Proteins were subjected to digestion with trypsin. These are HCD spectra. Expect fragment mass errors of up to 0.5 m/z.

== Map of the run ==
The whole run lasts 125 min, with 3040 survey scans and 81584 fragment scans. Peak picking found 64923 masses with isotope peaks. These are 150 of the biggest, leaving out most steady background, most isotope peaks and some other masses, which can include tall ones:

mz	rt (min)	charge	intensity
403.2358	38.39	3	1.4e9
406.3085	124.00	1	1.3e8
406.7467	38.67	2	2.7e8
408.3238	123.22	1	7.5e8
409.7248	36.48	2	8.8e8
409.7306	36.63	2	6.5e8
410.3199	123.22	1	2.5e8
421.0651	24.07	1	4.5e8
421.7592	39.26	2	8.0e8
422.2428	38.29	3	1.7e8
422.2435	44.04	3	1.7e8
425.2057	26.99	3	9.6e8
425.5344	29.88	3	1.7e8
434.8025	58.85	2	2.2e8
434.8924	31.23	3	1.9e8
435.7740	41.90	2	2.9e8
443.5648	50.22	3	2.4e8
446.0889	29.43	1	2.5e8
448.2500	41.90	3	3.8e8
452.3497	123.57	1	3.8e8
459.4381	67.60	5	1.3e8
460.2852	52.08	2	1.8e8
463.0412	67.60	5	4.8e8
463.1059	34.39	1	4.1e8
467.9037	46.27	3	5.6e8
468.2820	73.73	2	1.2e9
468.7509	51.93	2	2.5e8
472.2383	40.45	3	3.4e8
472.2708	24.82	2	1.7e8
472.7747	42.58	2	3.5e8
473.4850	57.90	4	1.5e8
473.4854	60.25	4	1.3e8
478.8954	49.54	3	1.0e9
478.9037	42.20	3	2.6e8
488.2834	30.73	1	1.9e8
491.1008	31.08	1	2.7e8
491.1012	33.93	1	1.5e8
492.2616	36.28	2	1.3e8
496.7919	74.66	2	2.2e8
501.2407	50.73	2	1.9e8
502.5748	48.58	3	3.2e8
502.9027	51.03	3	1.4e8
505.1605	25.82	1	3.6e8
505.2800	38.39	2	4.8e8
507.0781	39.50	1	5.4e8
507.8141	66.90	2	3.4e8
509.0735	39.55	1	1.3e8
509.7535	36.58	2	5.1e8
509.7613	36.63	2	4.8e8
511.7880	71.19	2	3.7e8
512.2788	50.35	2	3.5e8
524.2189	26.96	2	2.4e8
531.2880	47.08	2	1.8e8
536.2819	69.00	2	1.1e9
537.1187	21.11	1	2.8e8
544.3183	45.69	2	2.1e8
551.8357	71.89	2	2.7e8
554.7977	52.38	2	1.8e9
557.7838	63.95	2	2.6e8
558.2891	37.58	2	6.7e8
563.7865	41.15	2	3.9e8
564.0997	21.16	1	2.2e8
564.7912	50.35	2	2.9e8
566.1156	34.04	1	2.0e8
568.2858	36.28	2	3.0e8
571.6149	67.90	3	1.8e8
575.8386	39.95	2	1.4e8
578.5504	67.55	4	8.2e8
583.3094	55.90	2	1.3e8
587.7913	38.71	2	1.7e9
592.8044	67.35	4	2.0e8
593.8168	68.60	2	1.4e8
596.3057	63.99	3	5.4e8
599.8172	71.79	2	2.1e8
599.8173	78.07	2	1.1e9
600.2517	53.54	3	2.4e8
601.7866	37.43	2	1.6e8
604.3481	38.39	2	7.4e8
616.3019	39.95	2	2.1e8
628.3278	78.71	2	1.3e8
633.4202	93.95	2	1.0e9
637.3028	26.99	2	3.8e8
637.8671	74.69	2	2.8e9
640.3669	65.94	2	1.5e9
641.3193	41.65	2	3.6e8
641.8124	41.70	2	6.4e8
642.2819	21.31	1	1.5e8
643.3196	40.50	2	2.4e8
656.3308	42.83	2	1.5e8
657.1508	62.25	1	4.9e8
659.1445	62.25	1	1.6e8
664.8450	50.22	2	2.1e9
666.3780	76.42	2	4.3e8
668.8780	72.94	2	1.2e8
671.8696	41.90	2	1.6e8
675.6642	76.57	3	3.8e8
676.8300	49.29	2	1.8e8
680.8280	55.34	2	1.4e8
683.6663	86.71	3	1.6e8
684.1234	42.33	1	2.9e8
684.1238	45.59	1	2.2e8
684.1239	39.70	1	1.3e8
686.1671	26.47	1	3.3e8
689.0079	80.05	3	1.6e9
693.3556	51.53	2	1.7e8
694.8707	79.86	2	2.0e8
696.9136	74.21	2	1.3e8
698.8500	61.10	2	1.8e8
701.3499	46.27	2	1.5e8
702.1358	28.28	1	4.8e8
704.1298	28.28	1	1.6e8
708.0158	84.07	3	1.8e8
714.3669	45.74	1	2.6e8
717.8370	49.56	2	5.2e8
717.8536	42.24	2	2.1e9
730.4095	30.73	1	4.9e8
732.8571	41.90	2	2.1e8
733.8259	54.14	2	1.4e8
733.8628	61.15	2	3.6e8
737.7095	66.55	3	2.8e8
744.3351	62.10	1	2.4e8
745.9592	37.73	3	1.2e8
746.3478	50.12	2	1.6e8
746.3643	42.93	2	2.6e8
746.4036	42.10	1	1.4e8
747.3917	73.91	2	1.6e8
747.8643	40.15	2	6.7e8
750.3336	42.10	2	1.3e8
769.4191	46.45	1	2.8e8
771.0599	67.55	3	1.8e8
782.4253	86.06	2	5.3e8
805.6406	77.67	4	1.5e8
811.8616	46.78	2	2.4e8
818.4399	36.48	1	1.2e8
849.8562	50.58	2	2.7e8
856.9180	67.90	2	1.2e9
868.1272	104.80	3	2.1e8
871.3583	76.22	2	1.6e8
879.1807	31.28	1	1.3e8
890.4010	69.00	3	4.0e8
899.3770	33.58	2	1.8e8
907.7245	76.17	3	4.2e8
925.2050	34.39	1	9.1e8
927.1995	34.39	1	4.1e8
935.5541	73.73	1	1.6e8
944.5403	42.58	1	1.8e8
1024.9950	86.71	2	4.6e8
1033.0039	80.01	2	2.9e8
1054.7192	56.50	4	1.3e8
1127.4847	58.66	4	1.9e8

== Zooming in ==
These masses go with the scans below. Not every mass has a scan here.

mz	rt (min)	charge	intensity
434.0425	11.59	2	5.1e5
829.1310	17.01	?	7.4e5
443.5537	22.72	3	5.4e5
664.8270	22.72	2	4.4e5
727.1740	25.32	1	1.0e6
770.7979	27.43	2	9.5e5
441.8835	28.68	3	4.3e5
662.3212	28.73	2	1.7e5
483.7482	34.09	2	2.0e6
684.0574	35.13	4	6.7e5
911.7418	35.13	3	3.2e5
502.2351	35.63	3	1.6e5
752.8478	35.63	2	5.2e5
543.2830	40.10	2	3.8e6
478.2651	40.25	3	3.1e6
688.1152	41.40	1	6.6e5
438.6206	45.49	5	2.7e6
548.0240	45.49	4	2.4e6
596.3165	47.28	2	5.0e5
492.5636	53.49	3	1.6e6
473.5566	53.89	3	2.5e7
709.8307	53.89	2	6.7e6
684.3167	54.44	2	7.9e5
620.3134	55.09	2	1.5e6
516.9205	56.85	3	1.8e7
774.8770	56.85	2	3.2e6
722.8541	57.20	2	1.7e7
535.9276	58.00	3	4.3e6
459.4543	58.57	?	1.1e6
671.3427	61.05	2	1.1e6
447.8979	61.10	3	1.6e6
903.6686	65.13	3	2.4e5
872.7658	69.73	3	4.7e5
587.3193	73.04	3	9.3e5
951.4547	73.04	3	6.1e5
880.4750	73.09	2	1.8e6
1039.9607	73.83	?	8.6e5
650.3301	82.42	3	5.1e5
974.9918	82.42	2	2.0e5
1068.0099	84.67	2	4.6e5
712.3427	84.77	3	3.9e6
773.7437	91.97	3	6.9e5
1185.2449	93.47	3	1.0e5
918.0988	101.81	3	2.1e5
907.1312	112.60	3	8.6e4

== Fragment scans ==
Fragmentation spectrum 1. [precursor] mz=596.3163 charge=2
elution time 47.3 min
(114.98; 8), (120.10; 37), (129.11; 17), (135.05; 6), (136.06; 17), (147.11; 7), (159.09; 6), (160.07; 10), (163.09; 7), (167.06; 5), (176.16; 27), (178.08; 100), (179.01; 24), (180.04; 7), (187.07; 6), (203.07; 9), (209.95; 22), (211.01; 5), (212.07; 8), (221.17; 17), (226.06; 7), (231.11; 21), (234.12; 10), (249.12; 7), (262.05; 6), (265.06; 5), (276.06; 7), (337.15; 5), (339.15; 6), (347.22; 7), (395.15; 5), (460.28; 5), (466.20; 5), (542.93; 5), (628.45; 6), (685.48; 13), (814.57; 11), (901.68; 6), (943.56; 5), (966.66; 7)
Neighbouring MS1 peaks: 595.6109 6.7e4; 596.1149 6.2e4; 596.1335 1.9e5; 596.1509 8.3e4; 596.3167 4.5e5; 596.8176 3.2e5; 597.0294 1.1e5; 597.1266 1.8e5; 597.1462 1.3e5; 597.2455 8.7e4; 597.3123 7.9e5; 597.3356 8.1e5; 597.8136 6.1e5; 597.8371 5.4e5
Top hit: FTEEGPALISK [99%]
Identified fragments:
m/z 147.11: y1
m/z 234.12: y2
m/z 347.22: y3
m/z 460.28: y4
m/z 628.45: y6
m/z 685.48: y7
m/z 814.57: y8
m/z 943.56: y9
m/z 249.12: b2
m/z 129.11: y1-H2O
m/z 231.11: b2-H2O
m/z 221.17: a2

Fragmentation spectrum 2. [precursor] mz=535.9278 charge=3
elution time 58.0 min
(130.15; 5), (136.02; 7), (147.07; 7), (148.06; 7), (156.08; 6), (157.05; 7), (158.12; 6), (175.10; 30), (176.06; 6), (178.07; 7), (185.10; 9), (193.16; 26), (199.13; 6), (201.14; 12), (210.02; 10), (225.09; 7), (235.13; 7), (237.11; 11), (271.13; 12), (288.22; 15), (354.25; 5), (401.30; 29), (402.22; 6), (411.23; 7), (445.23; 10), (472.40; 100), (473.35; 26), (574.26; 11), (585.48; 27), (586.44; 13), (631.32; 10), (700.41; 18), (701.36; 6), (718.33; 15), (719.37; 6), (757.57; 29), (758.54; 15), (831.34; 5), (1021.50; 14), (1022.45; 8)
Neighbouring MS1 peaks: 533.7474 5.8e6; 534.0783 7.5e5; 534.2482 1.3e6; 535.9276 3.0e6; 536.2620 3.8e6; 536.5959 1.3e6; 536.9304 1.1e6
Top hit: [Carbamidomethyl]-YSHEGSMGDIALLR [45%]; or YSH[Carbamidomethyl]EGSMGDIALLR [25%]
Identified fragments for the leading candidate:
m/z 175.10: y1
m/z 288.22: y2
m/z 401.30: y3
m/z 201.14: y3²⁺
m/z 472.40: y4
m/z 585.48: y5
m/z 700.41: y6
m/z 757.57: y7
m/z 445.23: b3
m/z 574.26: b4
m/z 631.32: b5
m/z 718.33: b6
m/z 1021.50: b9
m/z 271.13: y2-NH3
m/z 831.34: b7-H2O
m/z 193.16: a1
m/z 136.02: immonium Y
m/z 402.22: y3 iso1
m/z 473.35: y4 iso1
m/z 586.44: y5 iso1
m/z 701.36: y6 iso1
m/z 719.37: b6 iso1
m/z 758.54: y7 iso1
m/z 1022.45: b9 iso1

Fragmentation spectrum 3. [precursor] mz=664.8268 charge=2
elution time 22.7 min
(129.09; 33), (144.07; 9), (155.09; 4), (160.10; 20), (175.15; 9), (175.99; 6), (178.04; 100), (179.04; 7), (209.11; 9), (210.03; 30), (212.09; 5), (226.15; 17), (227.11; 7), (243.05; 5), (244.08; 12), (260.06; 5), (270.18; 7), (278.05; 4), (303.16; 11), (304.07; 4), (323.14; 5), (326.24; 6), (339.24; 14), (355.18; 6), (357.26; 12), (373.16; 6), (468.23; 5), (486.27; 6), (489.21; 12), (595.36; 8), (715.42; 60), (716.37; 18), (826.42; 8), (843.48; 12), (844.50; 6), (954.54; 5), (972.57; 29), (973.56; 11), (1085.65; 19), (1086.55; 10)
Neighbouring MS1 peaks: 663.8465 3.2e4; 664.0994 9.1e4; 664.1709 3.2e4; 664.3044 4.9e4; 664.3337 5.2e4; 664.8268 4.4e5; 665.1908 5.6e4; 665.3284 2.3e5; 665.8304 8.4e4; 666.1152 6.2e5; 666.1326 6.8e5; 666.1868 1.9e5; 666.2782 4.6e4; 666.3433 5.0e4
Top hit: DKLEQPEGEQR [99%]
Identified fragments:
m/z 175.15: y1
m/z 303.16: y2
m/z 489.21: y4
m/z 715.42: y6
m/z 843.48: y7
m/z 972.57: y8
m/z 1085.65: y9
m/z 244.08: b2
m/z 357.26: b3
m/z 486.27: b4
m/z 826.42: y7-NH3
m/z 954.54: y8-H2O
m/z 226.15: b2-H2O
m/z 339.24: b3-H2O
m/z 468.23: b4-H2O
m/z 716.37: y6 iso1
m/z 844.50: y7 iso1
m/z 973.56: y8 iso1
m/z 1086.55: y9 iso1

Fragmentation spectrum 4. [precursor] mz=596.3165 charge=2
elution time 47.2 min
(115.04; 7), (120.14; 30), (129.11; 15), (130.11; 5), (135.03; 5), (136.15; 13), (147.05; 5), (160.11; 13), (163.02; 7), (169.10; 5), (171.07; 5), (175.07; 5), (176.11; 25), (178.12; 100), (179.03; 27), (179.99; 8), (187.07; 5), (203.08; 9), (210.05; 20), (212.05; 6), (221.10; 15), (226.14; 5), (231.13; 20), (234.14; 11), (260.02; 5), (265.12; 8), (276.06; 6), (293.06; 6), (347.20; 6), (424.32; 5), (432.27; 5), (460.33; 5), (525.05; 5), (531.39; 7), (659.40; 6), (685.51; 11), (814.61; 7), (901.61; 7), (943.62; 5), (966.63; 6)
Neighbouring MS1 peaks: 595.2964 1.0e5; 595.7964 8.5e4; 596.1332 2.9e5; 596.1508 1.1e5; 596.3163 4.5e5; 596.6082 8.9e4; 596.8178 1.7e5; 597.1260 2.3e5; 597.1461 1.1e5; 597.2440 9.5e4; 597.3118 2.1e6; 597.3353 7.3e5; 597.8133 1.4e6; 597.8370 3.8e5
Same precursor as scan 1 and at about the same time. The peaks in common include that scan's y1, y2, y3, y4, y7, y8 and y9.
Top hit: FTEEGPALISK [99%]
Identified fragments:
m/z 147.05: y1
m/z 234.14: y2
m/z 347.20: y3
m/z 460.33: y4
m/z 531.39: y5
m/z 685.51: y7
m/z 814.61: y8
m/z 943.62: y9
m/z 129.11: y1-H2O
m/z 231.13: b2-H2O
m/z 221.10: a2

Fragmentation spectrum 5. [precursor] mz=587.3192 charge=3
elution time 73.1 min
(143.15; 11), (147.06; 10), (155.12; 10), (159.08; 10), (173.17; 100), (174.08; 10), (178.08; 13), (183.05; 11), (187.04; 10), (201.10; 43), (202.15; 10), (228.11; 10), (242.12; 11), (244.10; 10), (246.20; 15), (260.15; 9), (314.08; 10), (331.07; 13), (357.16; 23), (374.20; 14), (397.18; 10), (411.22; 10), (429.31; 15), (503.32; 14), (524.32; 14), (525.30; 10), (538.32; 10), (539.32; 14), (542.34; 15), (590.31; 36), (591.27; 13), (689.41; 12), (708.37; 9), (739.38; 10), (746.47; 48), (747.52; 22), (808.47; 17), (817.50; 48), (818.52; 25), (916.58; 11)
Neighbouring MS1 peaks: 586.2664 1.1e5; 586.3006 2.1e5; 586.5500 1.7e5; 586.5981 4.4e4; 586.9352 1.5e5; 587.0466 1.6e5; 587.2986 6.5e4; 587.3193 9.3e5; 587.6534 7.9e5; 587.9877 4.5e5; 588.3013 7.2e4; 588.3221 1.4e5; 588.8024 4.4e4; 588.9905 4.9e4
Top hit: TVLDLQSSVAGVSENLK [99%]
Identified fragments:
m/z 147.06: y1
m/z 260.15: y2
m/z 374.20: y3
m/z 503.32: y4
m/z 590.31: y5
m/z 689.41: y6
m/z 746.47: y7
m/z 817.50: y8
m/z 916.58: y9
m/z 201.10: b2
m/z 429.31: b4
m/z 542.34: b5
m/z 183.05: b2-H2O
m/z 411.22: b4-H2O
m/z 524.32: b5-H2O
m/z 739.38: b7-H2O
m/z 173.17: a2
m/z 591.27: y5 iso1
m/z 747.52: y7 iso1
m/z 818.52: y8 iso1

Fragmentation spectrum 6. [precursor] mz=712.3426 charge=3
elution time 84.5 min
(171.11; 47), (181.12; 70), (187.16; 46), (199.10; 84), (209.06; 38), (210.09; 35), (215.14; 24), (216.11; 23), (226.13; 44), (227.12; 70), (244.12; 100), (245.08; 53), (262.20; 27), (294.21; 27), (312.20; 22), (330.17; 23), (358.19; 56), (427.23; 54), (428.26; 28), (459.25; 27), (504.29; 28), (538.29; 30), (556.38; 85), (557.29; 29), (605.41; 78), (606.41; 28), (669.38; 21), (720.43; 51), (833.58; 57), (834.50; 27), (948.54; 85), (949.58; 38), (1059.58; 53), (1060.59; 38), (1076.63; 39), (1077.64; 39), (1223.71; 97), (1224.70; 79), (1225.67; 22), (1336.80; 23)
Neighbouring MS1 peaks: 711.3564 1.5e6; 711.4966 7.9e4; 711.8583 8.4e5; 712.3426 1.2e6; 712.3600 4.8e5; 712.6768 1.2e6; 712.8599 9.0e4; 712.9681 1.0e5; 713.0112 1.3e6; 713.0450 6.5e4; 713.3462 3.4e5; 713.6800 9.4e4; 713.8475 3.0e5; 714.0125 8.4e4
Top hit: DQPTIDEIFQDLDTNKDK [99%]
Identified fragments:
m/z 262.20: y2
m/z 504.29: y4
m/z 605.41: y5
m/z 720.43: y6
m/z 833.58: y7
m/z 948.54: y8
m/z 1076.63: y9
m/z 1223.71: y10
m/z 1336.80: y11
m/z 244.12: b2
m/z 1059.58: b9
m/z 226.13: b2-H2O
m/z 227.12: b2-NH3
m/z 538.29: b5-NH3
m/z 606.41: y5 iso1
m/z 834.50: y7 iso1
m/z 949.58: y8 iso1
m/z 1060.59: b9 iso1
m/z 1224.70: y10 iso1

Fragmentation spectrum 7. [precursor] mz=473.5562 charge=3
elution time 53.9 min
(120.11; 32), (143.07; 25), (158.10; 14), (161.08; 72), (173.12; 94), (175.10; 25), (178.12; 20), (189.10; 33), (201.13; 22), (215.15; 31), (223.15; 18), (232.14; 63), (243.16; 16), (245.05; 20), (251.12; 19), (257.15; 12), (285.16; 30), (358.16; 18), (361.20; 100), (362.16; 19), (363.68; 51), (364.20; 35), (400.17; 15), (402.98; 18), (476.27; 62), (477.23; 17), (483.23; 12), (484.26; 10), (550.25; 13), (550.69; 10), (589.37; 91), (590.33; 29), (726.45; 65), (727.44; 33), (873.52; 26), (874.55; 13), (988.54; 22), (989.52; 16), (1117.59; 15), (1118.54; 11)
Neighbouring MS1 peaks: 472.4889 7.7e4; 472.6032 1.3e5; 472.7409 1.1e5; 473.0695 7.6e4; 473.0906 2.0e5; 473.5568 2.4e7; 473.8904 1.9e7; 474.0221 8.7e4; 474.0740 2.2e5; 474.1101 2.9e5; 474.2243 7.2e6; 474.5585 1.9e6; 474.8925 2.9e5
Top hit: TSLEDFHLDEGR [99%]
Identified fragments:
m/z 175.10: y1
m/z 232.14: y2
m/z 361.20: y3
m/z 476.27: y4
m/z 589.37: y5
m/z 726.45: y6
m/z 363.68: y6²⁺
m/z 243.16: y6³⁺
m/z 873.52: y7
m/z 988.54: y8
m/z 1117.59: y9
m/z 189.10: b2
m/z 158.10: y1-NH3
m/z 215.15: y2-NH3
m/z 550.25: y9-H2O²⁺
m/z 161.08: a2
m/z 120.11: immonium F
m/z 362.16: y3 iso1
m/z 477.23: y4 iso1
m/z 590.33: y5 iso1
m/z 727.44: y6 iso1
m/z 874.55: y7 iso1
m/z 989.52: y8 iso1
m/z 1118.54: y9 iso1

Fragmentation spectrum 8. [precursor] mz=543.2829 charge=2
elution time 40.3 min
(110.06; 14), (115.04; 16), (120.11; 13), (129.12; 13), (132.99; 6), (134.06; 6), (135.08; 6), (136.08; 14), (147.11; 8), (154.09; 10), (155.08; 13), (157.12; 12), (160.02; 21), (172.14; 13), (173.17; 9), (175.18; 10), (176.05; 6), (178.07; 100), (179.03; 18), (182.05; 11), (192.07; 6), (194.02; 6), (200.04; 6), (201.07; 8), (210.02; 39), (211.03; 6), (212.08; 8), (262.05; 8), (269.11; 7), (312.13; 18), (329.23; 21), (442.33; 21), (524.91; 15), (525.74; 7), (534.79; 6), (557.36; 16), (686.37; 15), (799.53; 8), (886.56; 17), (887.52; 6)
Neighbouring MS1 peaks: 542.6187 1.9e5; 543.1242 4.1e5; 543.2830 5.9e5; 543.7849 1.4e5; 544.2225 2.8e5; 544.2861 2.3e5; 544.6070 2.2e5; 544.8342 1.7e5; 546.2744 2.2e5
Top hit: QASLEDIPGR [99%]
Identified fragments:
m/z 175.18: y1
m/z 329.23: y3
m/z 442.33: y4
m/z 557.36: y5
m/z 686.37: y6
m/z 799.53: y7
m/z 886.56: y8
m/z 200.04: b2
m/z 157.12: y1-H2O
m/z 312.13: y3-NH3
m/z 182.05: b2-H2O
m/z 269.11: b3-H2O
m/z 172.14: a2
m/z 887.52: y8 iso1

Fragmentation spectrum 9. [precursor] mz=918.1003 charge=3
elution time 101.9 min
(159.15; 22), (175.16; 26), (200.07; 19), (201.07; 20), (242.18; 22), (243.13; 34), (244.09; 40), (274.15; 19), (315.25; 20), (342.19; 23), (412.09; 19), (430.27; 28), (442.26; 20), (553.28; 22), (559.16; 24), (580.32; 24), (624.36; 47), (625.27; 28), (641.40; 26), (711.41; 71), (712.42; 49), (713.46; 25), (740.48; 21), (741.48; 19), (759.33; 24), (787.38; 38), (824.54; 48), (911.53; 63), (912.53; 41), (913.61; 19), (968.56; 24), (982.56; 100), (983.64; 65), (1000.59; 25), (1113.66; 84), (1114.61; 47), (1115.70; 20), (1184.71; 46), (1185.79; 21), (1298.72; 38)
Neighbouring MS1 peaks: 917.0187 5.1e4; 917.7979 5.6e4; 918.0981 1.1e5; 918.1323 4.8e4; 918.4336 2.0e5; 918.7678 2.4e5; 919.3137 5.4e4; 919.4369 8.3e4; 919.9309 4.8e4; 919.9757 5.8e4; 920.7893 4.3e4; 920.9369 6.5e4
Top hit: AGDADELDIVAQNAANAMASLSGTQYR [99%]
Identified fragments:
m/z 175.16: y1
m/z 624.36: y5
m/z 711.41: y6
m/z 824.54: y7
m/z 911.53: y8
m/z 982.56: y9
m/z 1113.66: y10
m/z 1184.71: y11
m/z 1298.72: y12
m/z 244.09: b3
m/z 315.25: b4
m/z 430.27: b5
m/z 559.16: b6
m/z 787.38: b8
m/z 759.33: a8
m/z 912.53: y8 iso1
m/z 1114.61: y10 iso1
m/z 1185.79: y11 iso1

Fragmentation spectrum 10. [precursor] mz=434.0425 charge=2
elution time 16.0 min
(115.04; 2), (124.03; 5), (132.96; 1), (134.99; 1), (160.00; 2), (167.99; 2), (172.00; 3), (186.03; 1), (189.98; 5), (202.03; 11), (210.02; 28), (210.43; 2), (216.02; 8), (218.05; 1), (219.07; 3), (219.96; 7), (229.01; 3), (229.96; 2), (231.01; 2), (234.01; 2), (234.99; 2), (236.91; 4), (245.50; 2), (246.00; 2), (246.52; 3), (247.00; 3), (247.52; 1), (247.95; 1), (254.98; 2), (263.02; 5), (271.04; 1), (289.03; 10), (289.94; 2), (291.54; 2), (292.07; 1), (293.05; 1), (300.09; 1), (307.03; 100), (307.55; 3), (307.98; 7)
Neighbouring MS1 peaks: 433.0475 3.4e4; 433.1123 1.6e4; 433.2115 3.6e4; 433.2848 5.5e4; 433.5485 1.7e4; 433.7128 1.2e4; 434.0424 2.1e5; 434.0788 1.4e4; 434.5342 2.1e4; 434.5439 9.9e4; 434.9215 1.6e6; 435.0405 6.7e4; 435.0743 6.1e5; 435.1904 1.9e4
Top hit: unknown

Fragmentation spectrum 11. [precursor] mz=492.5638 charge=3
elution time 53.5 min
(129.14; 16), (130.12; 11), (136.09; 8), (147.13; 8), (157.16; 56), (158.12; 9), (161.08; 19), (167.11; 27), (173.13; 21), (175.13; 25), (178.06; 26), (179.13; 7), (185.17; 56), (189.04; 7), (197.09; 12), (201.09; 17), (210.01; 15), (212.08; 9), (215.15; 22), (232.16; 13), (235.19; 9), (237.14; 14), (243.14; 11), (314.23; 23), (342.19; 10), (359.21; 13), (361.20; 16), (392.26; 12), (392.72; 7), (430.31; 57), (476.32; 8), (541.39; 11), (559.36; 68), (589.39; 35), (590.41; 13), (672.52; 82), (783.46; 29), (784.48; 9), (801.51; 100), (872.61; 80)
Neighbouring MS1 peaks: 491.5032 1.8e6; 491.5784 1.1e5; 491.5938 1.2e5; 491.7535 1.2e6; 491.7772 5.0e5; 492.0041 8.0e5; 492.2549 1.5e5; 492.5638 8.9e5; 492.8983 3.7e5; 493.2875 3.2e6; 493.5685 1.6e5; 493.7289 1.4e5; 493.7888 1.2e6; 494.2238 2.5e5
Top hit: TSLEDFH[Carbamidomethyl]LDEGR [35%]; or [Carbamidomethyl]-TSLEDFHLDEGR [5%]
Identified fragments for the leading candidate:
m/z 175.13: y1
m/z 232.16: y2
m/z 361.20: y3
m/z 476.32: y4
m/z 589.39: y5
m/z 783.46: y6
m/z 430.31: y10³⁺
m/z 189.04: b2
m/z 157.16: y1-H2O
m/z 215.15: y2-NH3
m/z 161.08: a2
m/z 392.26: y6²⁺ or y9³⁺
m/z 590.41: y5 iso1
m/z 784.48: y6 iso1

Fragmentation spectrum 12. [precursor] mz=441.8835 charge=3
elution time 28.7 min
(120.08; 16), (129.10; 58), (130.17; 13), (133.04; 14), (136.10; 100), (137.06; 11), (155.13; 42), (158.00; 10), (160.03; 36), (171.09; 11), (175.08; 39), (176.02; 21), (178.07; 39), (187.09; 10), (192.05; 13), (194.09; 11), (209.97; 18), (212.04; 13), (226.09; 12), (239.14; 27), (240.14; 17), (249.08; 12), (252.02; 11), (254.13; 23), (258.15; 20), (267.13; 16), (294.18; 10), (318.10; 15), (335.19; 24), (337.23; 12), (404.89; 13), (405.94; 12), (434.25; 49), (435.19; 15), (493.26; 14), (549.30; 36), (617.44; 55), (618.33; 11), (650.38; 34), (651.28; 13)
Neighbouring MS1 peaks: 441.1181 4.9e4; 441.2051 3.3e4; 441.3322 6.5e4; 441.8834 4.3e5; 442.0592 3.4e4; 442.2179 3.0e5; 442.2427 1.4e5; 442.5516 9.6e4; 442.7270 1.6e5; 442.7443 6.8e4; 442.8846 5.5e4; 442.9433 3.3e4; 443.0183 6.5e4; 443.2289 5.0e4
Top hit: EKPGVYTDVC[Carbamidomethyl]R [99%]
Identified fragments:
m/z 175.08: y1
m/z 335.19: y2
m/z 434.25: y3
m/z 549.30: y4
m/z 650.38: y5
m/z 258.15: b2
m/z 178.07: b3²⁺
m/z 318.10: y2-NH3
m/z 337.23: b3-H2O
m/z 493.26: b5-H2O
m/z 136.10: immonium Y
m/z 435.19: y3 iso1
m/z 651.28: y5 iso1

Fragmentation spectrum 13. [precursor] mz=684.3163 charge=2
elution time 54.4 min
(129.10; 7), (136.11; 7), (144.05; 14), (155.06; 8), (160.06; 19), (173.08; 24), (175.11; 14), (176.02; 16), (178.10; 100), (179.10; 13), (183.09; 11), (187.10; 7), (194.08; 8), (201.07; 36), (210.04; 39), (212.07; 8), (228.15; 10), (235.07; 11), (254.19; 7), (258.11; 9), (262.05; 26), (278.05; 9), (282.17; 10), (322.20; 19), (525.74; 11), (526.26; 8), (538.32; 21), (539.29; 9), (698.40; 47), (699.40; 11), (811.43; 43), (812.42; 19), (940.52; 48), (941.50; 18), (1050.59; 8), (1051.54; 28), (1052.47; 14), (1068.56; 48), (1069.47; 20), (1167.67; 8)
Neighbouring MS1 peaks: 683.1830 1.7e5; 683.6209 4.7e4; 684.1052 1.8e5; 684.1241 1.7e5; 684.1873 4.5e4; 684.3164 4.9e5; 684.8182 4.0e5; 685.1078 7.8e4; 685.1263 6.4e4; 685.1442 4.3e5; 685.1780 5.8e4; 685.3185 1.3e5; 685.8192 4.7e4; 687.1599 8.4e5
Top hit: EAVQELC[Carbamidomethyl]SEFR [99%]
Identified fragments:
m/z 175.11: y1
m/z 322.20: y2
m/z 538.32: y4
m/z 698.40: y5
m/z 811.43: y6
m/z 940.52: y7
m/z 1068.56: y8
m/z 1167.67: y9
m/z 201.07: b2
m/z 1050.59: y8-H2O
m/z 1051.54: y8-NH3
m/z 525.74: y8-H2O²⁺
m/z 183.09: b2-H2O
m/z 282.17: b3-H2O
m/z 173.08: a2
m/z 699.40: y5 iso1
m/z 941.50: y7 iso1
m/z 1052.47: y8-NH3 iso1
m/z 1069.47: y8 iso1

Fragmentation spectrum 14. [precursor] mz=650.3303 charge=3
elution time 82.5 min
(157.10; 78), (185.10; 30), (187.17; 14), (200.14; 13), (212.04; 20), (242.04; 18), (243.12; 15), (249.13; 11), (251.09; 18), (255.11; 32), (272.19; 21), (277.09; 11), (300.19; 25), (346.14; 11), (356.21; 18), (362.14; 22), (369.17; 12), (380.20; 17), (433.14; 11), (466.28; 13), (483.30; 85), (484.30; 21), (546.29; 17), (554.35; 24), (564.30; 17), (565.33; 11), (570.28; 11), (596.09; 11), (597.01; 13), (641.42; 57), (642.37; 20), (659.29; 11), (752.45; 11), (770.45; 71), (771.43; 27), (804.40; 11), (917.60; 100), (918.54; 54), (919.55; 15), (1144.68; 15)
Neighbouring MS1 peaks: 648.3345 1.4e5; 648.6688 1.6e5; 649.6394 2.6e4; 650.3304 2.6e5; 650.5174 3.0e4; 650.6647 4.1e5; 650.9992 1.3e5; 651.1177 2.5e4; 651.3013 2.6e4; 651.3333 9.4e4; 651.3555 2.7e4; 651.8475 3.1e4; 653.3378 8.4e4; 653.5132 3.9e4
Top hit: AIDYTIQNIFESAPNPR [99%]
Identified fragments:
m/z 272.19: y2
m/z 483.30: y4
m/z 554.35: y5
m/z 641.42: y6
m/z 770.45: y7
m/z 917.60: y8
m/z 1144.68: y10
m/z 185.10: b2
m/z 300.19: b3
m/z 564.30: b5
m/z 369.17: y3-NH3
m/z 466.28: y4-NH3
m/z 752.45: y7-H2O
m/z 546.29: b5-H2O
m/z 659.29: b6-H2O
m/z 157.10: y1-H2O or a2
m/z 484.30: y4 iso1
m/z 642.37: y6 iso1
m/z 771.43: y7 iso1
m/z 918.54: y8 iso1

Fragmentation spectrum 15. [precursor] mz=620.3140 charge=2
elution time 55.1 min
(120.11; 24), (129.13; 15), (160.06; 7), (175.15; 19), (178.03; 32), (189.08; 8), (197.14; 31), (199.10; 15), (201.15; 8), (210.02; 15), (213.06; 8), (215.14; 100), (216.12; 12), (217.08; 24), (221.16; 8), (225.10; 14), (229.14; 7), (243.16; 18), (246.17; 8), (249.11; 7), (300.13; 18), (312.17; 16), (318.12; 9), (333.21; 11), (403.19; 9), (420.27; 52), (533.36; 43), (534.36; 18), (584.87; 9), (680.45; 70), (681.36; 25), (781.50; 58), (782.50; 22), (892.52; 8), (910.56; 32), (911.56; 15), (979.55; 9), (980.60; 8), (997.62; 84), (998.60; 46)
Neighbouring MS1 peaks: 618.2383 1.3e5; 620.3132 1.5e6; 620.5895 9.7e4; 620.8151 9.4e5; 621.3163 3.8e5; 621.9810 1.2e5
Top hit: ELSETFLSSAR [99%]
Identified fragments:
m/z 175.15: y1
m/z 246.17: y2
m/z 333.21: y3
m/z 420.27: y4
m/z 533.36: y5
m/z 680.45: y6
m/z 781.50: y7
m/z 910.56: y8
m/z 997.62: y9
m/z 243.16: b2
m/z 229.14: y2-NH3
m/z 403.19: y4-NH3
m/z 892.52: y8-H2O
m/z 979.55: y9-H2O
m/z 225.10: b2-H2O
m/z 312.17: b3-H2O
m/z 215.14: a2
m/z 120.11: immonium F
m/z 534.36: y5 iso1
m/z 681.36: y6 iso1
m/z 782.50: y7 iso1
m/z 911.56: y8 iso1
m/z 998.60: y9 iso1

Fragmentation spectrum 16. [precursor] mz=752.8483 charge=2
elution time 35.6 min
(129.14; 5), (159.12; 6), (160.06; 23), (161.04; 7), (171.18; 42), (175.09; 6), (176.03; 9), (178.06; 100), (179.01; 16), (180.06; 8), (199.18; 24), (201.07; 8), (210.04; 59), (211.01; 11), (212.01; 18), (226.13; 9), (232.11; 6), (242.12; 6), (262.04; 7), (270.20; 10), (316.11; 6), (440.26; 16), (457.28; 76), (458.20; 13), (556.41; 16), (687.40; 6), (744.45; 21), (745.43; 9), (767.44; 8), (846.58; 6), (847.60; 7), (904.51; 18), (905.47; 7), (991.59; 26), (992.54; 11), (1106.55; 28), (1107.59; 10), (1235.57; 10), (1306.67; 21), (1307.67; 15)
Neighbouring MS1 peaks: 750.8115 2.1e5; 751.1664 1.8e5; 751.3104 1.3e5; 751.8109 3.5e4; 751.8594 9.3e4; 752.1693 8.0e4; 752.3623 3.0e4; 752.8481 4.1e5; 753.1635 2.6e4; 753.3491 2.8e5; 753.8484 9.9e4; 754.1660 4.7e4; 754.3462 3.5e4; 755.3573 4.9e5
Top hit: VVAEDSC[Carbamidomethyl]GMVPQGR [99%]
Identified fragments:
m/z 175.09: y1
m/z 232.11: y2
m/z 457.28: y4
m/z 556.41: y5
m/z 687.40: y6
m/z 744.45: y7
m/z 904.51: y8
m/z 991.59: y9
m/z 1106.55: y10
m/z 1235.57: y11
m/z 1306.67: y12
m/z 199.18: b2
m/z 270.20: b3
m/z 440.26: y4-NH3
m/z 171.18: a2
m/z 242.12: a3
m/z 458.20: y4 iso1
m/z 745.43: y7 iso1
m/z 905.47: y8 iso1
m/z 992.54: y9 iso1
m/z 1107.59: y10 iso1
m/z 1307.67: y12 iso1

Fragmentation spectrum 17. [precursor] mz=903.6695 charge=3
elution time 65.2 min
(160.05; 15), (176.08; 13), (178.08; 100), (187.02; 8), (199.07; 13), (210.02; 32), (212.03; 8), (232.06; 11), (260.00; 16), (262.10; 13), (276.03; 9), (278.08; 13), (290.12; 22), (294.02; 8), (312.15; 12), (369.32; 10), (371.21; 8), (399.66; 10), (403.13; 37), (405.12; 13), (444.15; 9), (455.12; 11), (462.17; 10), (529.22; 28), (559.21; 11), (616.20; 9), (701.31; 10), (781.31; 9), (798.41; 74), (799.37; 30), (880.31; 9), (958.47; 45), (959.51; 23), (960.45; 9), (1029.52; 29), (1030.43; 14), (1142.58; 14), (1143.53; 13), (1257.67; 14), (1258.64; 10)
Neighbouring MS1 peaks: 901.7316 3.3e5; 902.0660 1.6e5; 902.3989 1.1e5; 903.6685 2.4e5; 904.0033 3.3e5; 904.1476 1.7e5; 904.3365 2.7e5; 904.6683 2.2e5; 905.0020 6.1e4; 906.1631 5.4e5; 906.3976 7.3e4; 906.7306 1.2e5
Top hit: C[Pyro-carbamidomethyl]VC[Carbamidomethyl]EDGFTGPDC[Carbamidomethyl]ADLAC[Carbamidomethyl]PGDC[Carbamidomethyl]HGR [40%]
Identified fragments:
m/z 369.32: y3
m/z 529.22: y4
m/z 701.31: y6
m/z 798.41: y7
m/z 399.66: y7²⁺
m/z 958.47: y8
m/z 1029.52: y9
m/z 1142.58: y10
m/z 1257.67: y11
m/z 403.13: b3
m/z 799.37: y7 iso1
m/z 959.51: y8 iso1
m/z 1030.43: y9 iso1
m/z 1143.53: y10 iso1
m/z 1258.64: y11 iso1

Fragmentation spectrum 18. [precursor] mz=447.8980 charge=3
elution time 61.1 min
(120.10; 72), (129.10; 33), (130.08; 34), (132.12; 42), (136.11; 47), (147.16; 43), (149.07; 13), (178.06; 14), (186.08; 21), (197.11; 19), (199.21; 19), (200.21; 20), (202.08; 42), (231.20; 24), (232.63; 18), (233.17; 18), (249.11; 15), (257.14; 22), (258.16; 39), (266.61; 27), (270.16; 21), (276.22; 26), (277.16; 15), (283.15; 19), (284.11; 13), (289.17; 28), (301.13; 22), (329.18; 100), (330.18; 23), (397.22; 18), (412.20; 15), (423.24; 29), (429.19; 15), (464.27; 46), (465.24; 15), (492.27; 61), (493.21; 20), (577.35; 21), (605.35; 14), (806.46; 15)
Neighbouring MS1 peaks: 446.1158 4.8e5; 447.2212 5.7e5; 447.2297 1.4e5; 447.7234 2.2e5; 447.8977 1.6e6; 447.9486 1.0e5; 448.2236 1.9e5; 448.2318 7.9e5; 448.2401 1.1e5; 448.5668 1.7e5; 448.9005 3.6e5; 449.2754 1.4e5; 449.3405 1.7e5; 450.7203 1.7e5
Top hit: GRDYLSNIFEK [99%]
Identified fragments:
m/z 147.16: y1
m/z 276.22: y2
m/z 423.24: y3
m/z 429.19: y10³⁺
m/z 329.18: b3
m/z 492.27: b4
m/z 605.35: b5
m/z 806.46: b7
m/z 129.10: y1-H2O
m/z 130.08: y1-NH3
m/z 258.16: y2-H2O
m/z 197.11: b2-NH3
m/z 186.08: a2
m/z 301.13: a3
m/z 464.27: a4
m/z 120.10: immonium F
m/z 136.11: immonium Y
m/z 493.21: b4 iso1

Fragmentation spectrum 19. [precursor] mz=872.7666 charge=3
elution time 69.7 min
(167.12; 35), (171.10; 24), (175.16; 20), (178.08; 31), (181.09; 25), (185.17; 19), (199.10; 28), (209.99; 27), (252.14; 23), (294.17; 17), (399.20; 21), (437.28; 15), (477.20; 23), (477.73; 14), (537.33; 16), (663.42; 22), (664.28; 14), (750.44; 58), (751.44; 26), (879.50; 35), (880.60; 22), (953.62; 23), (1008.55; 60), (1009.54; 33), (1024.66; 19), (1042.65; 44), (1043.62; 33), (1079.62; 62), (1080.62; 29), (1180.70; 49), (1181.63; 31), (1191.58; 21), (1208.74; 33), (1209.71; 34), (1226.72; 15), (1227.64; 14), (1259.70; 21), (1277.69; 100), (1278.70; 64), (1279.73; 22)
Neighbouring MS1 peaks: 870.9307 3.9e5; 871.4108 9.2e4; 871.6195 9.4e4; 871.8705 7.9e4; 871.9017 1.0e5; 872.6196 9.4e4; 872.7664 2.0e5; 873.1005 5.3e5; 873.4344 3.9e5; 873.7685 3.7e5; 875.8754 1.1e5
Top hit: YPSPPVGSVSAPSLPTAEESPEYVR [90%]
Identified fragments:
m/z 175.16: y1
m/z 437.28: y3
m/z 663.42: y5
m/z 750.44: y6
m/z 879.50: y7
m/z 1008.55: y8
m/z 1079.62: y9
m/z 1180.70: y10
m/z 1277.69: y11
m/z 1042.65: b11
m/z 1226.72: b13
m/z 1259.70: y11-H2O
m/z 953.62: b10-H2O
m/z 1024.66: b11-H2O
m/z 751.44: y6 iso1
m/z 880.60: y7 iso1
m/z 1009.54: y8 iso1
m/z 1043.62: b11 iso1
m/z 1080.62: y9 iso1
m/z 1181.63: y10 iso1
m/z 1227.64: b13 iso1
m/z 1278.70: y11 iso1

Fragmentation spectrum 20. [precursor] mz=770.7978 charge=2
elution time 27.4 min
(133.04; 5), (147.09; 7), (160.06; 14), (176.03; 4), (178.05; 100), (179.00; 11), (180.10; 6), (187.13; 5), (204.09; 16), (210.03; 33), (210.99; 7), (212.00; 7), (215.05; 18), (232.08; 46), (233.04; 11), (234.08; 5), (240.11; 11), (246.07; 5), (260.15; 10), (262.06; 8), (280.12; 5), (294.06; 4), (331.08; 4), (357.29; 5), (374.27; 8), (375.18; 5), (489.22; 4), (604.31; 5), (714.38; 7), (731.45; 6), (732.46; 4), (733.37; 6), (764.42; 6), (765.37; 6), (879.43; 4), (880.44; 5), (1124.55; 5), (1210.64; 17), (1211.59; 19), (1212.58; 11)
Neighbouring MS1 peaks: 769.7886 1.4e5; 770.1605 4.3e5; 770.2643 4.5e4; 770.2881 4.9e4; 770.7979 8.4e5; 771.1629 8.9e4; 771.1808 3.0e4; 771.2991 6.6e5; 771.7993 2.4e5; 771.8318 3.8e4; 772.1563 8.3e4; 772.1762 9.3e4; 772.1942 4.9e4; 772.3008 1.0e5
Top hit: AC[Carbamidomethyl]VSDEDC[Carbamidomethyl]N[Deamidated]DNLK [90%]; or AC[Carbamidomethyl]VSDEDC[Carbamidomethyl]NDN[Deamidated]LK [5%]
Identified fragments for the leading candidate:
m/z 147.09: y1
m/z 260.15: y2
m/z 374.27: y3
m/z 489.22: y4
m/z 604.31: y5
m/z 764.42: y6
m/z 879.43: y7
m/z 1210.64: y10
m/z 232.08: b2
m/z 331.08: b3
m/z 357.29: y3-NH3
m/z 215.05: b2-NH3
m/z 204.09: a2

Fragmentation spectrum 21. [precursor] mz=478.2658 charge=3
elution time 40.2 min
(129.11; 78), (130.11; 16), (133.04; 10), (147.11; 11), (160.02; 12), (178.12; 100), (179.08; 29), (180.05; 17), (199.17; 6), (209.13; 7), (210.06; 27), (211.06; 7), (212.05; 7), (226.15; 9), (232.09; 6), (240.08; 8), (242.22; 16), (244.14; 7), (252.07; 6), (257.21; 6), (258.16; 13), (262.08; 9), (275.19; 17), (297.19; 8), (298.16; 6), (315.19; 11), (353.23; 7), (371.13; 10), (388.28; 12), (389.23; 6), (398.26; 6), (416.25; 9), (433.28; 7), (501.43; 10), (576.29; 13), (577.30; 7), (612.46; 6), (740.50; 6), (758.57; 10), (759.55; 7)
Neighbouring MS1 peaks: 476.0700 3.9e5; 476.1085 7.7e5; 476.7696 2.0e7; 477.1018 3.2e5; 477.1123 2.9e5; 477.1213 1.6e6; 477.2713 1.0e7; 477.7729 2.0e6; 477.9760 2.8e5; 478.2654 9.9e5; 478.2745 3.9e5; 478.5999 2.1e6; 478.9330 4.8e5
Top hit: DKATC[Carbamidomethyl]VEQILKK [99%]
Identified fragments:
m/z 147.11: y1
m/z 275.19: y2
m/z 388.28: y3
m/z 501.43: y4
m/z 758.57: y6
m/z 244.14: b2
m/z 315.19: b3
m/z 416.25: b4
m/z 576.29: b5
m/z 129.11: y1-H2O
m/z 257.21: y2-H2O
m/z 258.16: y2-NH3
m/z 612.46: y5-NH3
m/z 740.50: y6-H2O
m/z 226.15: b2-H2O
m/z 297.19: b3-H2O
m/z 398.26: b4-H2O

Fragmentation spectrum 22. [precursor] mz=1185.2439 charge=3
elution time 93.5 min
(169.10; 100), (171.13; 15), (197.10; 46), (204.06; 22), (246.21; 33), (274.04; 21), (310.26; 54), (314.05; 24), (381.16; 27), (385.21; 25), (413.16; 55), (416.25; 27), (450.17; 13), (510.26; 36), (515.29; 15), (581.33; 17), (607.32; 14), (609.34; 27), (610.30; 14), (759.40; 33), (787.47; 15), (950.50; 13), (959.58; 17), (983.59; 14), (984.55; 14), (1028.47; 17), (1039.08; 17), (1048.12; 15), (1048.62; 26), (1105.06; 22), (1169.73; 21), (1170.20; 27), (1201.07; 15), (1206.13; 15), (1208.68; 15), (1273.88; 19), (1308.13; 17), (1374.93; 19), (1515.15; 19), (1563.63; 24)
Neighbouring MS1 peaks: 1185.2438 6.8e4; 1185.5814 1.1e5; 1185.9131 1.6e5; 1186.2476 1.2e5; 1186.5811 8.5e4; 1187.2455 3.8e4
Top hit: C[Carbamidomethyl]GLVPVLAENYENEGTGC[Carbamidomethyl]TDTPEKGYLAVAVVK [90%]
Identified fragments:
m/z 246.21: y2
m/z 416.25: y4
m/z 515.29: y5
m/z 1273.88: y12
m/z 1374.93: y13
m/z 983.59: y19²⁺
m/z 1048.12: y20²⁺
m/z 1105.06: y21²⁺
m/z 1169.73: y22²⁺
m/z 1308.13: y24²⁺
m/z 1039.08: y20-H2O²⁺

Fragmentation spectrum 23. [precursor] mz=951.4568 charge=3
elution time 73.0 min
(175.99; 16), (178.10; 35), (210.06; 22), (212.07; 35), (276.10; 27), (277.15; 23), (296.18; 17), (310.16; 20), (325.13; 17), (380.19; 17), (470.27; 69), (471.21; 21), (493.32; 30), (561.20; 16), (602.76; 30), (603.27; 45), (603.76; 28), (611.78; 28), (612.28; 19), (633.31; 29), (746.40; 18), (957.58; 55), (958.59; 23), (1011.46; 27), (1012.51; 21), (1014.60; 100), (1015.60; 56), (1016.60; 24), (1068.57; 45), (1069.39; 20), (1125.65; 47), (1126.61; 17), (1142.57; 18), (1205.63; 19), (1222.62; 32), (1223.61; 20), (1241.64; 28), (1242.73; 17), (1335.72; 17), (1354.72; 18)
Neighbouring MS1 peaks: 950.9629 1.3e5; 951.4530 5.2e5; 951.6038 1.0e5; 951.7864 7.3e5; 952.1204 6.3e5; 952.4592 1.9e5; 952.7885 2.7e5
Top hit: SLGPHSC[Carbamidomethyl]SANGPGLYLVQGPNLYC[Carbamidomethyl]YK [99%]
Identified fragments:
m/z 310.16: y2
m/z 470.27: y3
m/z 633.31: y4
m/z 746.40: y5
m/z 957.58: y7
m/z 1014.60: y8
m/z 1142.57: y9
m/z 1241.64: y10
m/z 1354.72: y11
m/z 1011.46: b10
m/z 1068.57: b11
m/z 1222.62: b13
m/z 611.78: b13²⁺
m/z 1335.72: b14
m/z 602.76: b13-H2O²⁺
m/z 471.21: y3 iso1
m/z 958.59: y7 iso1
m/z 1012.51: b10 iso1
m/z 1015.60: y8 iso1
m/z 1069.39: b11 iso1
m/z 1242.73: y10 iso1

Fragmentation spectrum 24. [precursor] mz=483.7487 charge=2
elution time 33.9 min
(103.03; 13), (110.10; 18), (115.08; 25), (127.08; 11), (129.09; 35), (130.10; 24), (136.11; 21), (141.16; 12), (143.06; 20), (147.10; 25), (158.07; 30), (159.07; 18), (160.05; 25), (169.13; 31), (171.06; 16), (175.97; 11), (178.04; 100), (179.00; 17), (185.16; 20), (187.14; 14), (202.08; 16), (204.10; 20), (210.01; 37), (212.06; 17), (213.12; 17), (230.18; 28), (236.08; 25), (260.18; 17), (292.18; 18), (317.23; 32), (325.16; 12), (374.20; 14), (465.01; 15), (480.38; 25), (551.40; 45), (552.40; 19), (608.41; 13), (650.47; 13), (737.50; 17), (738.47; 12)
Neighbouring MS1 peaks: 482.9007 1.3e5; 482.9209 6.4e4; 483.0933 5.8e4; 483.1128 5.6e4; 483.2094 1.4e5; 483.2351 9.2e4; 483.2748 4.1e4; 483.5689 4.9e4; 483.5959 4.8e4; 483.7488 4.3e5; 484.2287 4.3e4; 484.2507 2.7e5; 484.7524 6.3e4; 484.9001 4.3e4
Top hit: [Carbamidomethyl]-GDSVAYGLK [60%]; or GD[Carbamidomethyl]SVAYGLK [25%]
Identified fragments for the leading candidate:
m/z 147.10: y1
m/z 260.18: y2
m/z 317.23: y3
m/z 480.38: y4
m/z 551.40: y5
m/z 650.47: y6
m/z 737.50: y7
m/z 115.08: b1
m/z 230.18: b2
m/z 129.09: y1-H2O
m/z 212.06: b2-H2O
m/z 202.08: a2
m/z 136.11: immonium Y
m/z 552.40: y5 iso1

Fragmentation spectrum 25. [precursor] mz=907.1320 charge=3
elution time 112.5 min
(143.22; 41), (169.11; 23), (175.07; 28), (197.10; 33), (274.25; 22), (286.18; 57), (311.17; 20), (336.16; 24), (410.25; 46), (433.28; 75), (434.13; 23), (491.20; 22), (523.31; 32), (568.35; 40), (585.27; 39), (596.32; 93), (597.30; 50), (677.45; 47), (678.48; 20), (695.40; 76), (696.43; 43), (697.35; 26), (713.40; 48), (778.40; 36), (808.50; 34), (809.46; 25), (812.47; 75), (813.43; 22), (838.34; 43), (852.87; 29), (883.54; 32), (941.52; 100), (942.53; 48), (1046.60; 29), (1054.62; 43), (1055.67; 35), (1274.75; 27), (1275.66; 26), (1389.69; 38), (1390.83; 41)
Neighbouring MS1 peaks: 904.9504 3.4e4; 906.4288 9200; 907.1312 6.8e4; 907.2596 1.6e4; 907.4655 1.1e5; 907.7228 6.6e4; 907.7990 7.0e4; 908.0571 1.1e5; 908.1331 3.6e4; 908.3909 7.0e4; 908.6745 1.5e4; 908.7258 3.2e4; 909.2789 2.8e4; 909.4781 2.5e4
Top hit: [Carbamidomethyl]-LDFYVLPVVNIDGYIYTWTTNR [65%]; or LD[Carbamidomethyl]FYVLPVVNIDGYIYTWTTNR [5%]
Identified fragments for the leading candidate:
m/z 175.07: y1
m/z 491.20: y4
m/z 677.45: y5
m/z 778.40: y6
m/z 941.52: y7
m/z 1054.62: y8
m/z 1274.75: y10
m/z 1389.69: y11
m/z 286.18: b2
m/z 433.28: b3
m/z 596.32: b4
m/z 808.50: b6
m/z 143.22: a1
m/z 695.40: b5 or y11²⁺
m/z 434.13: b3 iso1
m/z 678.48: y5 iso1
m/z 942.53: y7 iso1
m/z 1055.67: y8 iso1
m/z 1275.66: y10 iso1
m/z 1390.83: y11 iso1

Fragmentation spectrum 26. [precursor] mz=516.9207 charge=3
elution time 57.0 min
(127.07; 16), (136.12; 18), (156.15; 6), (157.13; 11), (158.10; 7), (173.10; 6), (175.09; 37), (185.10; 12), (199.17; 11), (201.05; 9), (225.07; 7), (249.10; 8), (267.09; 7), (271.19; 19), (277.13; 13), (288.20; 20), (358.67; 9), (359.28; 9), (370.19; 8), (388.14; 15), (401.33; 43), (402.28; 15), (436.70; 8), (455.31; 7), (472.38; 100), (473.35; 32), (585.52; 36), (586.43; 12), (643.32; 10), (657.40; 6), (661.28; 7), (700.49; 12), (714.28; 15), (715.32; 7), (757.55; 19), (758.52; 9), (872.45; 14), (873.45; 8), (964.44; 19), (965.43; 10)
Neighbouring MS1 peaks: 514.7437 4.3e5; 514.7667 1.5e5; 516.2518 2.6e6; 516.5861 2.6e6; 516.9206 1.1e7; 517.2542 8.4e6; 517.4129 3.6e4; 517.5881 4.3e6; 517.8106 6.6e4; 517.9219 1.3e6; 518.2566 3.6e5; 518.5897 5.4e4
Top hit: YSHEGSMGDIALLR [99%]
Identified fragments:
m/z 175.09: y1
m/z 288.20: y2
m/z 401.33: y3
m/z 472.38: y4
m/z 585.52: y5
m/z 700.49: y6
m/z 757.55: y7
m/z 388.14: b3
m/z 661.28: b6
m/z 964.44: b9
m/z 157.13: y1-H2O
m/z 271.19: y2-NH3
m/z 455.31: y4-NH3
m/z 643.32: b6-H2O
m/z 136.12: immonium Y
m/z 402.28: y3 iso1
m/z 473.35: y4 iso1
m/z 586.43: y5 iso1
m/z 758.52: y7 iso1
m/z 965.43: b9 iso1

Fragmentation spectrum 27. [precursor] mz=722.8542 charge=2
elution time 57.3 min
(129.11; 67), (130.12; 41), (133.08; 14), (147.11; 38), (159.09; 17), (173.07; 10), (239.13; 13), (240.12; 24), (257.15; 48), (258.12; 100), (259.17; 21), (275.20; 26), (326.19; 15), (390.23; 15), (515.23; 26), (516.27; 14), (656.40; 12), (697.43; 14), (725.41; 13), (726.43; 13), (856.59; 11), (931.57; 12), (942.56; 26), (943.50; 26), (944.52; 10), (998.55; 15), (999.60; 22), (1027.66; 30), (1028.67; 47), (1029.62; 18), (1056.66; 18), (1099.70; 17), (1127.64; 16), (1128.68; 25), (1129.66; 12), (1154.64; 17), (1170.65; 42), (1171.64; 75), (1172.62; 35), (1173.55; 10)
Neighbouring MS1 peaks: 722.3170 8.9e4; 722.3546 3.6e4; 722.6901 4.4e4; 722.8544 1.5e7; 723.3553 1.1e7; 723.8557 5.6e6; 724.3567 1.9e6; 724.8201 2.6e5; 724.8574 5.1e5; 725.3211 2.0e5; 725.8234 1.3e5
Top hit: [Carbamyl]-EWRPIC[Carbamidomethyl]GIDQK [80%]
Identified fragments:
m/z 147.11: y1
m/z 275.20: y2
m/z 390.23: y3
m/z 173.07: b1
m/z 515.23: b3
m/z 725.41: b5
m/z 942.56: b7
m/z 1170.65: b9
m/z 129.11: y1-H2O
m/z 257.15: y2-H2O
m/z 258.12: y2-NH3
m/z 697.43: a5
m/z 159.09: immonium W

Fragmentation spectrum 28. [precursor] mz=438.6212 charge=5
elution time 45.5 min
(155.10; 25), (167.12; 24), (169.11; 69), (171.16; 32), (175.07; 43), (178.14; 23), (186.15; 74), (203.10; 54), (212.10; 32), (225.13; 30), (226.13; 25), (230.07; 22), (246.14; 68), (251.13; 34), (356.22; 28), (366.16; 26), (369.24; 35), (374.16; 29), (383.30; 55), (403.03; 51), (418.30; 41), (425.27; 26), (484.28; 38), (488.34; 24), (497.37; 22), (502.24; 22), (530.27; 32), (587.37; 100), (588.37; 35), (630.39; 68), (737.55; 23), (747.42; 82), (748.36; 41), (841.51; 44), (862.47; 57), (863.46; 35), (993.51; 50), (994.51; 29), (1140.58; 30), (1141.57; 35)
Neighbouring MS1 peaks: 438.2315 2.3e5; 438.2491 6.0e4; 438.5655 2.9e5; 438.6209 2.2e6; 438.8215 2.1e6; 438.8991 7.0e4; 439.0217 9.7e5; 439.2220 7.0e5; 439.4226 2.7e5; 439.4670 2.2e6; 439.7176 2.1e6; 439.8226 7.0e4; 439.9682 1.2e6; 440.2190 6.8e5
Top hit: VGKPGSNKPAIFMDC[Carbamidomethyl]GFHAR [99%]
Identified fragments:
m/z 175.07: y1
m/z 246.14: y2
m/z 383.30: y3
m/z 530.27: y4
m/z 587.37: y5
m/z 747.42: y6
m/z 374.16: y6²⁺
m/z 862.47: y7
m/z 993.51: y8
m/z 497.37: y8²⁺
m/z 1140.58: y9
m/z 366.16: y3-NH3
m/z 588.37: y5 iso1
m/z 748.36: y6 iso1
m/z 863.46: y7 iso1
m/z 994.51: y8 iso1

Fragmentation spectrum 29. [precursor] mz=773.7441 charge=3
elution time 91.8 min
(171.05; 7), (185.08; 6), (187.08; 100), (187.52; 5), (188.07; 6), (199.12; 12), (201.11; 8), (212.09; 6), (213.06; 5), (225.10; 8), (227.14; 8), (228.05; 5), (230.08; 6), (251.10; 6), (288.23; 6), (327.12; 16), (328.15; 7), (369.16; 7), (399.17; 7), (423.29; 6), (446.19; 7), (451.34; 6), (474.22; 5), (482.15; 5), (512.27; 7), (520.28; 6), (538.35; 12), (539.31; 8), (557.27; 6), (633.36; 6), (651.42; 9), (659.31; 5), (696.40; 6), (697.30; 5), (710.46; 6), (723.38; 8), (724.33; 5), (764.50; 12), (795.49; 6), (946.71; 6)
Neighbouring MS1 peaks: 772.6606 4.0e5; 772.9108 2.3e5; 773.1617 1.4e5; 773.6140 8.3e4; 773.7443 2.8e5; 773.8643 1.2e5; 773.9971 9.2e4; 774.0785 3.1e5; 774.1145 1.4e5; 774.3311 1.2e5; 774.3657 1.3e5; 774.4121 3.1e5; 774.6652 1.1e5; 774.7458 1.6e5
Top hit: LLSHSLLVTLAC[Carbamidomethyl]HLPNDFTPA [90%]
Identified fragments:
m/z 187.08: y2
m/z 288.23: y3
m/z 227.14: b2
m/z 451.34: b4
m/z 538.35: b5
m/z 651.42: b6
m/z 764.50: b7
m/z 723.38: b13²⁺
m/z 520.28: b5-H2O
m/z 633.36: b6-H2O
m/z 199.12: a2

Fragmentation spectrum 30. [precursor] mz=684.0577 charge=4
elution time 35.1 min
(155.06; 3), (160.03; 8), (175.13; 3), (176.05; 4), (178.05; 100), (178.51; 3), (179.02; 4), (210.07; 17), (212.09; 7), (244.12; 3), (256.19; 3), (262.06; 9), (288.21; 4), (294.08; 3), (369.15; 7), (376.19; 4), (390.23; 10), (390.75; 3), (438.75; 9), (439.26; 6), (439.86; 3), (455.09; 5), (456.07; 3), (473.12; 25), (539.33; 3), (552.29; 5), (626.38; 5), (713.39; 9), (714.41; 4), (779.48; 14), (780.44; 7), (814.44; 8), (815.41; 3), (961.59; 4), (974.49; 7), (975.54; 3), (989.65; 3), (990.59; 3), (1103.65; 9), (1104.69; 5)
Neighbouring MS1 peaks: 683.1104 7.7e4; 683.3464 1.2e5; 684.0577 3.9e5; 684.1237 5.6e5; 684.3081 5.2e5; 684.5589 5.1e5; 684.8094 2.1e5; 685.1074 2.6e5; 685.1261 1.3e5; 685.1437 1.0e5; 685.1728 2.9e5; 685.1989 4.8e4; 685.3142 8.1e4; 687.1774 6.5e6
Top hit: IRHEENPINPGVDQC[Carbamidomethyl]C[Carbamidomethyl]TSSYSNR [99%]
Identified fragments:
m/z 175.13: y1
m/z 376.19: y3
m/z 539.33: y4
m/z 626.38: y5
m/z 713.39: y6
m/z 814.44: y7
m/z 974.49: y8
m/z 779.48: b6
m/z 438.75: b7²⁺
m/z 989.65: b8
m/z 1103.65: b9
m/z 552.29: b9²⁺
m/z 961.59: a8
m/z 390.23: b6²⁺ or b3-NH3
m/z 714.41: y6 iso1
m/z 780.44: b6 iso1
m/z 815.41: y7 iso1
m/z 975.54: y8 iso1
m/z 1104.69: b9 iso1

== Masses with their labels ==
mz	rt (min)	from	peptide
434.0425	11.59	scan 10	unlabelled
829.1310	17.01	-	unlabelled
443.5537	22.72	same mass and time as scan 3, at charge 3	DKLEQPEGEQR
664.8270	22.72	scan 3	DKLEQPEGEQR
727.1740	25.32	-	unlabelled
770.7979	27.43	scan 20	AC[Carbamidomethyl]VSDEDC[Carbamidomethyl]N[Deamidated]DNLK (site uncertain)
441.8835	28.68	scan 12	EKPGVYTDVC[Carbamidomethyl]R
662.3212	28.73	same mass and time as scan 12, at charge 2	EKPGVYTDVC[Carbamidomethyl]R
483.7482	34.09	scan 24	[Carbamidomethyl]-GDSVAYGLK (site uncertain)
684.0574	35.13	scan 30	IRHEENPINPGVDQC[Carbamidomethyl]C[Carbamidomethyl]TSSYSNR
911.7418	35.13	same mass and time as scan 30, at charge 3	IRHEENPINPGVDQC[Carbamidomethyl]C[Carbamidomethyl]TSSYSNR
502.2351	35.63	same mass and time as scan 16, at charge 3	VVAEDSC[Carbamidomethyl]GMVPQGR
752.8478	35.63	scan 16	VVAEDSC[Carbamidomethyl]GMVPQGR
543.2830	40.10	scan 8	QASLEDIPGR
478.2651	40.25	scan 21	DKATC[Carbamidomethyl]VEQILKK
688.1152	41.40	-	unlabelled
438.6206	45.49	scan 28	VGKPGSNKPAIFMDC[Carbamidomethyl]GFHAR
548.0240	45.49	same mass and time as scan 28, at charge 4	VGKPGSNKPAIFMDC[Carbamidomethyl]GFHAR
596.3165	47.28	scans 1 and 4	FTEEGPALISK
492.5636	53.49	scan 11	TSLEDFH[Carbamidomethyl]LDEGR (only a guess)
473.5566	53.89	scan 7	TSLEDFHLDEGR
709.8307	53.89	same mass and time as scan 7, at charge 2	TSLEDFHLDEGR
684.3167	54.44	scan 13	EAVQELC[Carbamidomethyl]SEFR
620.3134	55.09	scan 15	ELSETFLSSAR
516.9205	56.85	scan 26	YSHEGSMGDIALLR
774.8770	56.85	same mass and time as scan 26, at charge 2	YSHEGSMGDIALLR
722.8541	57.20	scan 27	[Carbamyl]-EWRPIC[Carbamidomethyl]GIDQK (uncertain)
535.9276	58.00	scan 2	[Carbamidomethyl]-YSHEGSMGDIALLR (only a guess)
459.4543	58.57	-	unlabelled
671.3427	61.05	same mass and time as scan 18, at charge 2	GRDYLSNIFEK
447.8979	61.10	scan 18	GRDYLSNIFEK
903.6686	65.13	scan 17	C[Pyro-carbamidomethyl]VC[Carbamidomethyl]EDGFTGPDC[Carbamidomethyl]ADLAC[Carbamidomethyl]PGDC[Carbamidomethyl]HGR (only a guess)
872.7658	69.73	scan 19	YPSPPVGSVSAPSLPTAEESPEYVR
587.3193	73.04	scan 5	TVLDLQSSVAGVSENLK
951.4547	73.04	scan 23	SLGPHSC[Carbamidomethyl]SANGPGLYLVQGPNLYC[Carbamidomethyl]YK
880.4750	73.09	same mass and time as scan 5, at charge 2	TVLDLQSSVAGVSENLK
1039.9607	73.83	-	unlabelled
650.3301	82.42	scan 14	AIDYTIQNIFESAPNPR
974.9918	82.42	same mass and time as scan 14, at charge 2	AIDYTIQNIFESAPNPR
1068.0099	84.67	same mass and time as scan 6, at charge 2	DQPTIDEIFQDLDTNKDK
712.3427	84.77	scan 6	DQPTIDEIFQDLDTNKDK
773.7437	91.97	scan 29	LLSHSLLVTLAC[Carbamidomethyl]HLPNDFTPA
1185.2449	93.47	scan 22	C[Carbamidomethyl]GLVPVLAENYENEGTGC[Carbamidomethyl]TDTPEKGYLAVAVVK
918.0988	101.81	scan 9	AGDADELDIVAQNAANAMASLSGTQYR
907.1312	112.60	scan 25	[Carbamidomethyl]-LDFYVLPVVNIDGYIYTWTTNR (uncertain)